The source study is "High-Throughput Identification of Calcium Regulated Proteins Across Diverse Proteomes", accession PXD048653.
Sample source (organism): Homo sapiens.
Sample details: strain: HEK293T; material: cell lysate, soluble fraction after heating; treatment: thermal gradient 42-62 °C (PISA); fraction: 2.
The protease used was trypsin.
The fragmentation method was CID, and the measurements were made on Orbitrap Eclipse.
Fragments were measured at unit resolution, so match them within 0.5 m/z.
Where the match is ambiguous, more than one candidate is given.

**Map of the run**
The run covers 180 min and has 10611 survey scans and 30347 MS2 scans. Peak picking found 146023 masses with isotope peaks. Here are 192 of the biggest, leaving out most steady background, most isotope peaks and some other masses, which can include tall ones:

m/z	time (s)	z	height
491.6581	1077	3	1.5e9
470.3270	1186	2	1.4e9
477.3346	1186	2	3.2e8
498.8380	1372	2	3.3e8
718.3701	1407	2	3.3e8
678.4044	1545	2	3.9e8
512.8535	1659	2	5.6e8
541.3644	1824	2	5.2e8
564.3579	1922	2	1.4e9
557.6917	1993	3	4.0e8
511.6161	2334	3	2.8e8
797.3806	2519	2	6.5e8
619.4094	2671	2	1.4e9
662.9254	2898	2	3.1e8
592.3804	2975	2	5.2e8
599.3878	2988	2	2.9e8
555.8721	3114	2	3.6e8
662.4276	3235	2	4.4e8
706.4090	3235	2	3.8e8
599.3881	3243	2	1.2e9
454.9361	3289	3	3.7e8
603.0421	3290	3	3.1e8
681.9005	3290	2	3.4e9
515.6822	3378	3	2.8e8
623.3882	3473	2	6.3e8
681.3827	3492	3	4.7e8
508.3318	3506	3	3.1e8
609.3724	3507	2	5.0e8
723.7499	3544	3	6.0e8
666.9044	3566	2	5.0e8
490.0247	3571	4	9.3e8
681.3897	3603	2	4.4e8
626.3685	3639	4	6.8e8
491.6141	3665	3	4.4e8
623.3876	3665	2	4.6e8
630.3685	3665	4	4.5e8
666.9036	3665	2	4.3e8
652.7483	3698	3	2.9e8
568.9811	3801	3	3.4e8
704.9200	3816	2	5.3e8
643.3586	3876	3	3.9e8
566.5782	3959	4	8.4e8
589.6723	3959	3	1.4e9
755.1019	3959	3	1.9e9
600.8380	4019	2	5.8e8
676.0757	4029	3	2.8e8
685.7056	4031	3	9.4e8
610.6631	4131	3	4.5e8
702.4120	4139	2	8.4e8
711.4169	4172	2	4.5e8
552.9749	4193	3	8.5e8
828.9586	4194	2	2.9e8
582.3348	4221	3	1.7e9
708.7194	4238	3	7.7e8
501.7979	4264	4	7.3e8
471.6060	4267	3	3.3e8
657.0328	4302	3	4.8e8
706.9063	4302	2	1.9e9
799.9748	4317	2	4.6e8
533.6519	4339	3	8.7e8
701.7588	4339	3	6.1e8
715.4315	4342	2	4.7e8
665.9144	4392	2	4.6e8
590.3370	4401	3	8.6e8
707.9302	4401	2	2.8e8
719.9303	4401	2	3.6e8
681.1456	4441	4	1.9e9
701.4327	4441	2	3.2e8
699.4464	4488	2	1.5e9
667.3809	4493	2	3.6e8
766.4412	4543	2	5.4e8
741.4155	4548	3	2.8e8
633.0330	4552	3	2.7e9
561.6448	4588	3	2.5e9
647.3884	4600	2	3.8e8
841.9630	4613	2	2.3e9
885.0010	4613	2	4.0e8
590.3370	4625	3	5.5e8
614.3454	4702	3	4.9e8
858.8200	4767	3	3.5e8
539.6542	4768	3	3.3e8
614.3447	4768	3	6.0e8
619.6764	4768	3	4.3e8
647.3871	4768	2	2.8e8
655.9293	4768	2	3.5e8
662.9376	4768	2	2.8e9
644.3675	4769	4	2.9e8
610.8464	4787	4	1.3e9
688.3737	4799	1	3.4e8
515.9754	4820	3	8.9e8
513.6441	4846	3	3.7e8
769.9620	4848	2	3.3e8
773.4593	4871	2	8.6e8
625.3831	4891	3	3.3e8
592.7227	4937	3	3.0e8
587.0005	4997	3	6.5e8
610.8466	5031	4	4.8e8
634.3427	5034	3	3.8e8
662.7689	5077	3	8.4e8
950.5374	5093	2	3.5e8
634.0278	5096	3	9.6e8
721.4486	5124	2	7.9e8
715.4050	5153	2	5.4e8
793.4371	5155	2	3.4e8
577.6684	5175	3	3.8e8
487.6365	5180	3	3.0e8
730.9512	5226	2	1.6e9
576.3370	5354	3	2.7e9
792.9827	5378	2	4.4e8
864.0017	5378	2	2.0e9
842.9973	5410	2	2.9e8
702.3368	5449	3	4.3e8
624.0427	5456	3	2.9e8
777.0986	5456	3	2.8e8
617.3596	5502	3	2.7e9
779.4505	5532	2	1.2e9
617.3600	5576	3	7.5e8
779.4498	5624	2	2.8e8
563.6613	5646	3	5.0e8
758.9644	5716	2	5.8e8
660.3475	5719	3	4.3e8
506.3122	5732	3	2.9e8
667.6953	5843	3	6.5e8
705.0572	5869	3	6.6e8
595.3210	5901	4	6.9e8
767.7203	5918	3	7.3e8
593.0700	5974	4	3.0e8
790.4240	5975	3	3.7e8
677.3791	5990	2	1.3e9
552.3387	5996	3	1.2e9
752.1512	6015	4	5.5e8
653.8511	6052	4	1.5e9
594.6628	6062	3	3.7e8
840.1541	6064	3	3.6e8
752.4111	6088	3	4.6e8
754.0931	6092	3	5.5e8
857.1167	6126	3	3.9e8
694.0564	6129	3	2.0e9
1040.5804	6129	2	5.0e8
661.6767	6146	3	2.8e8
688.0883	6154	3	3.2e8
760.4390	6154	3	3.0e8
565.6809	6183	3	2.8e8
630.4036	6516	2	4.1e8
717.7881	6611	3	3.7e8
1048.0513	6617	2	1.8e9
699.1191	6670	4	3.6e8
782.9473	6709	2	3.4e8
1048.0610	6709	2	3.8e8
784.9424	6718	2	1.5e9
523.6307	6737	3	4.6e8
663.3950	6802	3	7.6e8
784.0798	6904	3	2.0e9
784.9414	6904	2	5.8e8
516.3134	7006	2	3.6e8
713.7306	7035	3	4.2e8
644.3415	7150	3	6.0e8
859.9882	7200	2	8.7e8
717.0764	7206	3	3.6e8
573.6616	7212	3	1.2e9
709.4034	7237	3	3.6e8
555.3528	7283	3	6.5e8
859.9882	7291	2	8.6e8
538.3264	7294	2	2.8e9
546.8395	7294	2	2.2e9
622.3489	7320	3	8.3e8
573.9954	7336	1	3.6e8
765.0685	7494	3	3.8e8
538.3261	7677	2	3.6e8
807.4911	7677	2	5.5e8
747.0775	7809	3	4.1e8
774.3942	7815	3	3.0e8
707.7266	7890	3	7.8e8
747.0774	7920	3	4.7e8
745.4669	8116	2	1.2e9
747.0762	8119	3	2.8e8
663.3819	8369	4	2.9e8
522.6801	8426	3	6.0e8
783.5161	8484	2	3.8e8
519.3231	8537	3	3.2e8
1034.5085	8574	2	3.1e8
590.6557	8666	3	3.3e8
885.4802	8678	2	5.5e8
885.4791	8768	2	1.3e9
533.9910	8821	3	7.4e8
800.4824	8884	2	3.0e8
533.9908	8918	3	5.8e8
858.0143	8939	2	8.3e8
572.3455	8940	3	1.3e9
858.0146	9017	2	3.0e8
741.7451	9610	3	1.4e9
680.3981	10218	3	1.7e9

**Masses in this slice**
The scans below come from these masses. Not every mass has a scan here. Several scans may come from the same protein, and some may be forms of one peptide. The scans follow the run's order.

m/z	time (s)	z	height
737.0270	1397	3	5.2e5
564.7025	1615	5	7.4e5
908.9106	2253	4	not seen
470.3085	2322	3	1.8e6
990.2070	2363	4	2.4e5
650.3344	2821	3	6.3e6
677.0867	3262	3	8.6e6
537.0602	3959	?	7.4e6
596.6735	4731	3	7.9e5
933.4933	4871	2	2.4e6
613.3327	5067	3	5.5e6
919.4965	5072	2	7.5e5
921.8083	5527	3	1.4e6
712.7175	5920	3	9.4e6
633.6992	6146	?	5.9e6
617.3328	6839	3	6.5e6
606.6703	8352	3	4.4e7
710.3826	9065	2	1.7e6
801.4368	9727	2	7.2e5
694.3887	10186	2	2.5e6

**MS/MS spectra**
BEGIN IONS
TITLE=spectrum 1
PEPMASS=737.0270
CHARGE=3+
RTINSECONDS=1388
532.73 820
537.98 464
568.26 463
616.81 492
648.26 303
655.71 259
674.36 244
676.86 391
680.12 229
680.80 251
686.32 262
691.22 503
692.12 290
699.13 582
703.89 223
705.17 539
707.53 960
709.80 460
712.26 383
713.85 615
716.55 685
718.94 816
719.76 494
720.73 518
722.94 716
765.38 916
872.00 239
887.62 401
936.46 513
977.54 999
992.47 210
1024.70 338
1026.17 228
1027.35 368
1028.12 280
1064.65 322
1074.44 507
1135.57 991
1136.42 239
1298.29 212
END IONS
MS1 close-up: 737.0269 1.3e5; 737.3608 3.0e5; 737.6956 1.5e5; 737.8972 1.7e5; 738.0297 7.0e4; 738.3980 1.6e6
Possible sequences: {"[TMTpro]-RSEEEEAPPDGAVAEYR": "90%"}
Peaks accounted for: 977.54 = y9+, 1135.57 = b7+, 765.38 = y7+, 532.73 = b6++, 722.94 = b10++, 936.46 = b15++, 1074.44 = y10+, 616.81 = b8++, 537.98 = y10++, 568.26 = b7++, 1064.65 = b6+, 872.00 = b14++, 1136.42 = b7+ M+1

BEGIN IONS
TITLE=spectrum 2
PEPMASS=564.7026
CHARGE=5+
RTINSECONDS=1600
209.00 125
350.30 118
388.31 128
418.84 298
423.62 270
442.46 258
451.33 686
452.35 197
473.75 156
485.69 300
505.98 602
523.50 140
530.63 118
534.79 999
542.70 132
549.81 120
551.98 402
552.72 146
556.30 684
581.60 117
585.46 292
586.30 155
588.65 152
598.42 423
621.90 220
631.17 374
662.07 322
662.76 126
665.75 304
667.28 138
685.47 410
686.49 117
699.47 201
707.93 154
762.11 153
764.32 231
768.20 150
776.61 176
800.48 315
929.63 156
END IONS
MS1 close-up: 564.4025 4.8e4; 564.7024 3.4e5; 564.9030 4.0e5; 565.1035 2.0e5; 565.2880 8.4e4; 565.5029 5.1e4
Possible sequences: {"[TMTpro]-HQEHK[TMTpro]GEIDAHEDSFK[TMTpro]": "99%"}
Peaks accounted for: 451.33 = y1+, 598.42 = y2+, 685.47 = y3+, 631.17 = b11+++, 662.07 = y12+++, 800.48 = y4+, 418.84 = b4++, 585.46 = b10+++, 442.46 = b1+, 699.47 = b3+, 452.35 = y1+ M+1, 776.61 = y11++, 929.63 = y5+, 707.93 = y13+++, 523.50 = b8+++, 350.30 = b3++, 686.49 = y3+ M+1

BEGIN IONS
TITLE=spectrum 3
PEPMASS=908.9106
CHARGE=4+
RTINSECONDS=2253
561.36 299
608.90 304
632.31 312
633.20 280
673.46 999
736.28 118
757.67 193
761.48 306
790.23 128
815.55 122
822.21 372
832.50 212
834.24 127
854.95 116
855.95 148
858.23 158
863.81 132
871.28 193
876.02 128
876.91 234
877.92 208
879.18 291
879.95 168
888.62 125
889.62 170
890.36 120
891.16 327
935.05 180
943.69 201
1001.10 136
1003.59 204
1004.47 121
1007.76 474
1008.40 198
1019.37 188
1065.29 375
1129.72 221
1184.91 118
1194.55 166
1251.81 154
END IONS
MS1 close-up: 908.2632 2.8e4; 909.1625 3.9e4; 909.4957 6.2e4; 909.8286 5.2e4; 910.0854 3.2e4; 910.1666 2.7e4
Possible sequences: {"[TMTpro]-TAM[Oxidation]STPHVAEPAENEQDEQDENGAEASADLR": "99%"}
Peaks accounted for: 673.46 = b10++, 1007.76 = b16++, 1065.29 = b17++, 822.21 = b13++, 632.31 = y6+, 761.48 = y7+, 608.90 = b9++, 561.36 = y5+, 879.18 = b14++, 1129.72 = b18++, 832.50 = y8+, 1003.59 = y10+, 943.69 = b15++, 757.67 = b12++, 889.62 = y9+, 1004.47 = y10+ M+1

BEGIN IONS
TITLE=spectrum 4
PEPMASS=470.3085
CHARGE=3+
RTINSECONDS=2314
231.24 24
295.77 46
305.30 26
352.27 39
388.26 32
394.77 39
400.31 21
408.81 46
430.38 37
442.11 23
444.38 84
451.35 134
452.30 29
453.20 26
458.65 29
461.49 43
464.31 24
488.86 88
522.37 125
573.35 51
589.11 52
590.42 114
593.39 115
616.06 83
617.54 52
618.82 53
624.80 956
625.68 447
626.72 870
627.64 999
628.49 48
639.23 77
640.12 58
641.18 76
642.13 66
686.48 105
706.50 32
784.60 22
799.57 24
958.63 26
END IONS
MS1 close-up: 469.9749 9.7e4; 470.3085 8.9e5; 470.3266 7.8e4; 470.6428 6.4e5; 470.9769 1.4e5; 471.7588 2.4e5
Possible sequences: {"[TMTpro]-RELLAAK[TMTpro]": "98%"}
Peaks accounted for: 451.35 = y1+, 522.37 = y2+, 593.39 = y3+, 590.42 = b2+, 686.48 = b3-NH3+, 444.38 = b5++, 573.35 = b2-NH3+, 295.77 = b2++, 408.81 = b4++, 461.49 = b1+, 352.27 = b3++, 706.50 = y4+, 452.30 = y1+ M+1, 958.63 = b6+, 231.24 = b1++, 799.57 = b4-NH3+

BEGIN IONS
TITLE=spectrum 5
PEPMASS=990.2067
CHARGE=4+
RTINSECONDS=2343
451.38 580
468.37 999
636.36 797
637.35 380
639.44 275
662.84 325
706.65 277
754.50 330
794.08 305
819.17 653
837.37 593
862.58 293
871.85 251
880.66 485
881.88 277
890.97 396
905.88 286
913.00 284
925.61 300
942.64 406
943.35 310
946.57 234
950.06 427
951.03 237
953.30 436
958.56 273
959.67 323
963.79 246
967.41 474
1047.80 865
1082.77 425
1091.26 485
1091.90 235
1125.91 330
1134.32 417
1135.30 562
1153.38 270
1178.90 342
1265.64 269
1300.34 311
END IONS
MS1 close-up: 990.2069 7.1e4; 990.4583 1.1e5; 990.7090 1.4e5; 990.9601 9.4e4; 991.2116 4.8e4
Possible sequences: {"[TMTpro]-YPAPSSSSSSSSSSSSSSPSSVNYSESNSTDSTK[TMTpro]": "90%"}
Peaks accounted for: 468.37 = b1+, 1047.80 = y17++, 636.36 = b3+, 819.17 = y12++, 451.38 = y1+, 1091.26 = y18++, 942.64 = y6+, 637.35 = b3+ M+1, 754.50 = y4+, 1300.34 = b24++, 639.44 = y3+

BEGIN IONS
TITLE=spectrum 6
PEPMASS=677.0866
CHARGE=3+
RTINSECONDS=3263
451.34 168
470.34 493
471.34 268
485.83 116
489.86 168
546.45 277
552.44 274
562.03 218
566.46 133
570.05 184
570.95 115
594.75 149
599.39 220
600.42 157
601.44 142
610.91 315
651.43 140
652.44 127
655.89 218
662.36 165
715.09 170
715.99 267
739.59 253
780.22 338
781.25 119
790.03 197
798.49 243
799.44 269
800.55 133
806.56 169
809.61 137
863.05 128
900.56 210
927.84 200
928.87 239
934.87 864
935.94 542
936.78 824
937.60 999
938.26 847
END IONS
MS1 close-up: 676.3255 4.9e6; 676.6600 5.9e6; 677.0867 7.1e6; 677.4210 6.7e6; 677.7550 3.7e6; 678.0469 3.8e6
Possible sequences: {"[TMTpro]-LK[TMTpro]QIEEQTK[TMTpro]": "99%"}
Peaks accounted for: 610.91 = b5++, 546.45 = b4++, 552.44 = y2+, 739.59 = b7++, 790.03 = b8++, 806.56 = y8++, 451.34 = y1+, 489.86 = b3++, 809.61 = y4+

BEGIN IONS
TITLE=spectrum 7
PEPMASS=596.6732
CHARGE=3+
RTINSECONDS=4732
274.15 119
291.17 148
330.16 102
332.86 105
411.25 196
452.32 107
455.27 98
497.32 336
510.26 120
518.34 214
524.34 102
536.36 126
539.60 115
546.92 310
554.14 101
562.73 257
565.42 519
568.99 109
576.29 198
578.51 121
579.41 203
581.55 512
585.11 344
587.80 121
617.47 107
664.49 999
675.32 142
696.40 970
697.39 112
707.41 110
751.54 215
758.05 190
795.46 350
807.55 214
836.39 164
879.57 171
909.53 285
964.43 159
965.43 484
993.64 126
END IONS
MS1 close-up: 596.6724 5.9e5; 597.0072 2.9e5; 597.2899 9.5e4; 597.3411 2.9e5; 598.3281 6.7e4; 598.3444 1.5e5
Possible sequences: {"[TMTpro]-FLVSQNVDGLHVR": "99%"}
Peaks accounted for: 664.49 = b3+, 696.40 = y6+, 565.42 = b2+, 581.55 = y5+, 795.46 = y7+, 497.32 = b6++, 546.92 = b7++, 909.53 = y8+, 562.73 = y10++, 751.54 = b4+, 807.55 = b12++, 411.25 = y3+, 758.05 = b11++, 879.57 = b5+, 993.64 = b6+, 274.15 = y2+, 697.39 = y6+ M+1, 452.32 = b1+, 524.34 = y4+, 455.27 = y8++

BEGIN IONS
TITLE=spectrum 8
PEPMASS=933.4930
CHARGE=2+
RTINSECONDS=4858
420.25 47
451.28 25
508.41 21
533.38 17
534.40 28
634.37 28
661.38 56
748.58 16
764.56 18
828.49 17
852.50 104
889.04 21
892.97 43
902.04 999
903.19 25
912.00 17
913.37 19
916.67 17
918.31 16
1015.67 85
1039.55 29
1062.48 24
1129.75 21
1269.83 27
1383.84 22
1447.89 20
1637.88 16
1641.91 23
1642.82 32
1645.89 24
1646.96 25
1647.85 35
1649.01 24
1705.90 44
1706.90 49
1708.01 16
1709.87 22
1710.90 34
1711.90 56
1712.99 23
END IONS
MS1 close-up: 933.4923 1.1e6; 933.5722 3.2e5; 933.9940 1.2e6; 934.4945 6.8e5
Possible sequences: {"[TMTpro]-DLTSW[Dioxidation]VTEM[Oxidation]K[TMTpro]": "35%"}
Peaks accounted for: 420.25 = b1+, 634.37 = b3+, 451.28 = y1+, 828.49 = y4+, 533.38 = b2+

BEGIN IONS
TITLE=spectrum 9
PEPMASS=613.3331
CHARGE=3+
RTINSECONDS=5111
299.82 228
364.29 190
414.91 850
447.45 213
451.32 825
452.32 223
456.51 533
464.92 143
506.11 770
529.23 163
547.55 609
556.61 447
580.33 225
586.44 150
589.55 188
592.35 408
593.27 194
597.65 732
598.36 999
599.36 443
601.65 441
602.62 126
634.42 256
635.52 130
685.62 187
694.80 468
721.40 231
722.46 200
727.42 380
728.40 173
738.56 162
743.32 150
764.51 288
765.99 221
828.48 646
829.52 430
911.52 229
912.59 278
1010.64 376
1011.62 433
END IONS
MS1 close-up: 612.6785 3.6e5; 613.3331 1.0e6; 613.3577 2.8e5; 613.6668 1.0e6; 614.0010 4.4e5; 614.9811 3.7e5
Possible sequences: {"[TMTpro]-DLTSW[Trp->Kynurenin]VTEM[Oxidation]K[TMTpro]": "90%"}
Peaks accounted for: 598.36 = y2+, 414.91 = y4++, 451.32 = y1+, 506.11 = b6++, 828.48 = y4+, 547.55 = b7-H2O++, 456.51 = b5++, 694.80 = b9++, 556.61 = b7++, 599.36 = y2+ M+1, 829.52 = y4+ M+1, 727.42 = y3+, 1010.64 = b6+, 634.42 = b3+, 721.40 = b4+, 911.52 = b5+, 299.82 = y2++, 580.33 = y2-H2O+, 452.32 = y1+ M+1, 447.45 = b5-H2O++, 364.29 = y3++, 685.62 = b9-H2O++, 728.40 = y3+ M+1, 635.52 = b3+ M+1

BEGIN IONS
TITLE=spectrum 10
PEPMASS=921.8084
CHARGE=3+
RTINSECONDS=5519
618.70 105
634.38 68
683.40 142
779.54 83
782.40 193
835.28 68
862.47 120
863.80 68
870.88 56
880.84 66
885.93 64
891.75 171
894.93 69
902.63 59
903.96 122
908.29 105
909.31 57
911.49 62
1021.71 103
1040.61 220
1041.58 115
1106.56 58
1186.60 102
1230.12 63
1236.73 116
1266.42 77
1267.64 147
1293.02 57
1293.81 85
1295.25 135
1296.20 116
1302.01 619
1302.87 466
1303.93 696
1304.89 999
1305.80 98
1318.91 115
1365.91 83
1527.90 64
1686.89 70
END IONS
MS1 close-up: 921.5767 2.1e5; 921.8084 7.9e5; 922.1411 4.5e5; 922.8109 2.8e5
Possible sequences: {"[TMTpro]-SC[Carbamidomethyl]MVEESGTLESQLEATK[TMTpro]R": "99%"}
Peaks accounted for: 1040.61 = b6+, 782.40 = b4+, 1267.64 = b9-H2O+, 683.40 = b3+ or y9++, 1295.25 = b18++, 862.47 = y13++, 1236.73 = y8+, 1041.58 = b6+ M+1, 618.70 = y14+++, 1021.71 = y6+, 1186.60 = y18++, 779.54 = y4+, 1365.91 = y9+, 634.38 = b9-H2O++, 1527.90 = b11+, 911.49 = b5+, 1106.56 = y17++

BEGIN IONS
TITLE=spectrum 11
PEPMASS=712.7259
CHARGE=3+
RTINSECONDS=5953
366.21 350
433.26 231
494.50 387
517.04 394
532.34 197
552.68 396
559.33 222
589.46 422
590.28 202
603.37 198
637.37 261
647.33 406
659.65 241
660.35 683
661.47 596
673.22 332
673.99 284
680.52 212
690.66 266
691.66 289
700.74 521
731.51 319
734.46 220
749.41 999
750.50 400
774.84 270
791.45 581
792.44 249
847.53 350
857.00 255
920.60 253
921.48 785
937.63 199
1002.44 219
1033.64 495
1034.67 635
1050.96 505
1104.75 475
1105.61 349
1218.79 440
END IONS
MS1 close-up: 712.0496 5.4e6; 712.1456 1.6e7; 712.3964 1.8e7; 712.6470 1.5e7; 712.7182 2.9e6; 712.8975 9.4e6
Possible sequences: {"K[TMTpro]TQEQLALEMAELTAR": "70%"}
Peaks accounted for: 660.35 = y6+, 791.45 = y7+ or b4+, 1033.64 = y9+, 1104.75 = y10+, 589.46 = y5+, 552.68 = b7++ or y10++, 517.04 = b6++ or y9++, 1105.61 = y10+ M+1, 673.22 = y12++ or b9++, 774.84 = b11++, 920.60 = y8+, 590.28 = y5+ M+1

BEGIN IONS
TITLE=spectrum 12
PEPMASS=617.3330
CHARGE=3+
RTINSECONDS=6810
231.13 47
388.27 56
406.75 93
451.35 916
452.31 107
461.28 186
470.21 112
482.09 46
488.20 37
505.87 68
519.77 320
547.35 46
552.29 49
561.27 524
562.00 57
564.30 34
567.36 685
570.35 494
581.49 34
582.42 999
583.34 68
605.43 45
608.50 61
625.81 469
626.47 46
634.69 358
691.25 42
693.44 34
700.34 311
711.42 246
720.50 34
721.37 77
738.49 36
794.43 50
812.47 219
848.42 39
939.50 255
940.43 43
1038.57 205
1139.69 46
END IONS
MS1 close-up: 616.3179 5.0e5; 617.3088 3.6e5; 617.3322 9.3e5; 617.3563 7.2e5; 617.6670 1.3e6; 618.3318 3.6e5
Against scan 9, this peptide measures about 12.00 Da heavier. Recurring here: scan 9's b4+ and y1+. Moved by the same mass, divided by the ion's charge: that scan's b9++ to 700.34.
Possible sequences: {"[TMTpro]-DLTSW[Dioxidation]VTEMK[TMTpro]": "90%"}
Peaks accounted for: 582.42 = y2+, 451.35 = y1+, 561.27 = b7-H2O++, 570.35 = b7++, 625.81 = b8-H2O++, 634.69 = b8++, 519.77 = b6++, 700.34 = b9++, 939.50 = b5+, 711.42 = y3+, 812.47 = y4+, 1038.57 = b6+, 461.28 = b5-H2O++, 470.21 = b5++, 452.31 = y1+ M+1, 406.75 = y4++, 721.37 = b4+, 583.34 = y2+ M+1, 794.43 = y4-H2O+, 1139.69 = b7+, 940.43 = b5+ M+1, 564.30 = y2-H2O+

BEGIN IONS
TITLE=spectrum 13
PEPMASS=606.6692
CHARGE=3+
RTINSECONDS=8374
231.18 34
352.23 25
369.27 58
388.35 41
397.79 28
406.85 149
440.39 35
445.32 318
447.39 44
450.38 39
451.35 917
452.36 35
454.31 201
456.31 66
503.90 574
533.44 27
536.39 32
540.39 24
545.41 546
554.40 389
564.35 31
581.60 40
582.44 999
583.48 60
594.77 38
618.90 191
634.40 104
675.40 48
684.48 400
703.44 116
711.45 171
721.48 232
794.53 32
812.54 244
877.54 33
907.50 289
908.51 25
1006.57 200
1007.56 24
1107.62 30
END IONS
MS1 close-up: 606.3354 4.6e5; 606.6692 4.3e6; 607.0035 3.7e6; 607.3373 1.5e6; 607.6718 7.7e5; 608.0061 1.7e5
Relative to scan 12, this peptide measures about 31.99 Da lighter. The peaks in common include that scan's b4+, y1+, y2+, y3+, y4+ and y4++. Shifted by that mass, divided by the ion's charge: that scan's b5+ to 907.50, b5++ to 454.31, b6+ to 1006.57, b6++ to 503.90, b7+ to 1107.62.
Possible sequences: {"[TMTpro]-DLTSWVTEMK[TMTpro]": "99%"}
Peaks accounted for: 582.44 = y2+, 451.35 = y1+, 503.90 = b6++, 545.41 = b7-H2O++, 684.48 = b9++, 554.40 = b7++, 445.32 = b5-H2O++, 907.50 = b5+, 812.54 = y4+, 721.48 = b4+, 454.31 = b5++, 1006.57 = b6+, 618.90 = b8++, 711.45 = y3+, 406.85 = y4++, 703.44 = b4-H2O+, 634.40 = b3+, 456.31 = y5++, 583.48 = y2+ M+1, 675.40 = b9-H2O++, 447.39 = y5-H2O++, 452.36 = y1+ M+1, 794.53 = y4-H2O+, 564.35 = y2-H2O+, 1107.62 = b7+, 533.44 = b2+, 908.51 = b5+ M+1, 540.39 = y6-H2O++, 1007.56 = b6+ M+1

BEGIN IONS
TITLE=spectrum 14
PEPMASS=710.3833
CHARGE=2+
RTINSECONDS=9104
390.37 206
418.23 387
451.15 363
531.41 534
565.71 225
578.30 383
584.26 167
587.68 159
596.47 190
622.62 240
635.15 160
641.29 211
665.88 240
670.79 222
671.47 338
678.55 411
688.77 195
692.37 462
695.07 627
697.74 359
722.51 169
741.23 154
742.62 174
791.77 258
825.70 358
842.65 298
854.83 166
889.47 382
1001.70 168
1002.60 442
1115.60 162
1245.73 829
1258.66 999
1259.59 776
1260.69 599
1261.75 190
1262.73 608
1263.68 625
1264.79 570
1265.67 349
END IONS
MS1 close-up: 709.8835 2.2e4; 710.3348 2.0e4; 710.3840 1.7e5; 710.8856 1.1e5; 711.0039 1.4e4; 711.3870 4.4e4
Possible sequences: {"[TMTpro]-LLFFW[Dioxidation]SDR": "85%"}
Peaks accounted for: 1245.73 = b7+, 531.41 = b2+, 1002.60 = y7+, 678.55 = b3+, 418.23 = b1+, 889.47 = y6+, 825.70 = b4+, 390.37 = a1+

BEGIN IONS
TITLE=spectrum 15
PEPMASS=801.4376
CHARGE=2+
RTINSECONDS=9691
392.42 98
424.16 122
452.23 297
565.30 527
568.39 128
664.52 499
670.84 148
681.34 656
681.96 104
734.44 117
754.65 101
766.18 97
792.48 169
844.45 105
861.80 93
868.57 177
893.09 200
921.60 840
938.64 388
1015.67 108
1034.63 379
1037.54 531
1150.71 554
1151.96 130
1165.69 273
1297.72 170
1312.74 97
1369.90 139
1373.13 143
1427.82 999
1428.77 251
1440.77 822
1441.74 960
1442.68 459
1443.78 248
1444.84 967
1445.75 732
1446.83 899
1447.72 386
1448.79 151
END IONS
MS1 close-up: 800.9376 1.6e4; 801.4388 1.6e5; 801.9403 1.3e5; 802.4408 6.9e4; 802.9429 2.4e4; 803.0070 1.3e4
Possible sequences: {"[TMTpro]-FLVQEIMFDR": "99%"}
Peaks accounted for: 1427.82 = b9+, 921.60 = b5+, 681.34 = y5+, 1150.71 = y9+, 1037.54 = y8+, 565.30 = b2+, 664.52 = b3+, 938.64 = y7+, 1034.63 = b6+, 452.23 = b1+, 1165.69 = b7+, 1428.77 = b9+ M+1, 568.39 = y4+, 1312.74 = b8+

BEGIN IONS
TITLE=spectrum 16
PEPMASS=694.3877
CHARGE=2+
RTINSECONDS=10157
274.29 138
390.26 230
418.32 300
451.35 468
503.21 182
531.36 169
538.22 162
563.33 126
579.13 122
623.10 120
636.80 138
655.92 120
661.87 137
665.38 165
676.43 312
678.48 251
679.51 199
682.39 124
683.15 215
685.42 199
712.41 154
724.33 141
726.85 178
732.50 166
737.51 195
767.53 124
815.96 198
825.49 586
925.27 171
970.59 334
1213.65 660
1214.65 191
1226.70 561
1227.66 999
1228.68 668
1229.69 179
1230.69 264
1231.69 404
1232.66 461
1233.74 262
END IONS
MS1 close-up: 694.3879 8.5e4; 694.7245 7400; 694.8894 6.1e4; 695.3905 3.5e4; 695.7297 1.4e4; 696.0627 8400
Compared with scan 14, the neutral mass is about 31.99 Da lighter. The peaks in common include scan 14's b1+, b2+, b3+ and b4+. Moved by the same mass: that scan's b7+ to 1213.65, y7+ to 970.59.
Possible sequences: {"[TMTpro]-LLFFWSDR": "95%"}
Peaks accounted for: 1213.65 = b7+, 825.49 = b4+, 970.59 = y7+, 418.32 = b1+, 678.48 = b3+, 390.26 = a1+, 685.42 = precursor-H2O++, 1214.65 = b7+ M+1, 531.36 = b2+, 563.33 = y4+

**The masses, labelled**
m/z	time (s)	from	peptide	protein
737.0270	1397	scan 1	[TMTpro]-RSEEEEAPPDGAVAEYR	CWC27
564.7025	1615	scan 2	[TMTpro]-HQEHK[TMTpro]GEIDAHEDSFK[TMTpro]	SPTAN1
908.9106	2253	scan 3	[TMTpro]-TAM[Oxidation]STPHVAEPAENEQDEQDENGAEASADLR	MSN
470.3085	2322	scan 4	[TMTpro]-RELLAAK[TMTpro]	CWC27 (or a close relative)
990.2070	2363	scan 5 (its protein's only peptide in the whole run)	[TMTpro]-YPAPSSSSSSSSSSSSSSPSSVNYSESNSTDSTK[TMTpro]	RANBP10 (rests on one peptide)
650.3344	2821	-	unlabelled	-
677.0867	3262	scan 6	[TMTpro]-LK[TMTpro]QIEEQTK[TMTpro]	MSN
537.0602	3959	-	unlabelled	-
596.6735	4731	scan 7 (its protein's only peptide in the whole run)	[TMTpro]-FLVSQNVDGLHVR	SIRT6 (rests on one peptide)
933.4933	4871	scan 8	[TMTpro]-DLTSW[Dioxidation]VTEM[Oxidation]K[TMTpro] (only a guess)	SPTAN1, if the peptide is right
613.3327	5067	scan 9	[TMTpro]-DLTSW[Trp->Kynurenin]VTEM[Oxidation]K[TMTpro]	SPTAN1
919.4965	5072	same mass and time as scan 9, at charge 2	[TMTpro]-DLTSW[Trp->Kynurenin]VTEM[Oxidation]K[TMTpro]	SPTAN1
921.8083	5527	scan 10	[TMTpro]-SC[Carbamidomethyl]MVEESGTLESQLEATK[TMTpro]R	SPTAN1
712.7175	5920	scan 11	K[TMTpro]TQEQLALEMAELTAR (uncertain)	MSN, if the peptide is right
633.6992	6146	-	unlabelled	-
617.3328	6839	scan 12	[TMTpro]-DLTSW[Dioxidation]VTEMK[TMTpro]	SPTAN1
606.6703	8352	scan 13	[TMTpro]-DLTSWVTEMK[TMTpro]	SPTAN1
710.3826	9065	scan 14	[TMTpro]-LLFFW[Dioxidation]SDR	EGLN1 (or a close relative)
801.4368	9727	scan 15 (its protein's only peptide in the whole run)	[TMTpro]-FLVQEIMFDR	NCAPD3 (rests on one peptide)
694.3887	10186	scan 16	[TMTpro]-LLFFWSDR	EGLN1 (or a close relative)

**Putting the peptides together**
- Scans 1 and 4: 2 peptides of Spliceosome-associated protein CWC27 homolog (CWC27, Q6UX04). These scans cover residues 325-331 and 345-361 of its 472 residues. 1 of the peptides could also come from a close relative.
- Scans 2, 9, 10, 12 and 13: 3 peptides of Spectrin alpha chain, non-erythrocytic 1 (SPTAN1, Q13813). These scans cover residues 372-381, 403-418 and 2232-2250 of its 2472 residues. Scan 8 may belong here too.
- Scans 3 and 6: 2 peptides of Moesin (MSN, P26038). These scans cover residues 351-359 and 465-495 of its 577 residues. Scan 11 may belong here too.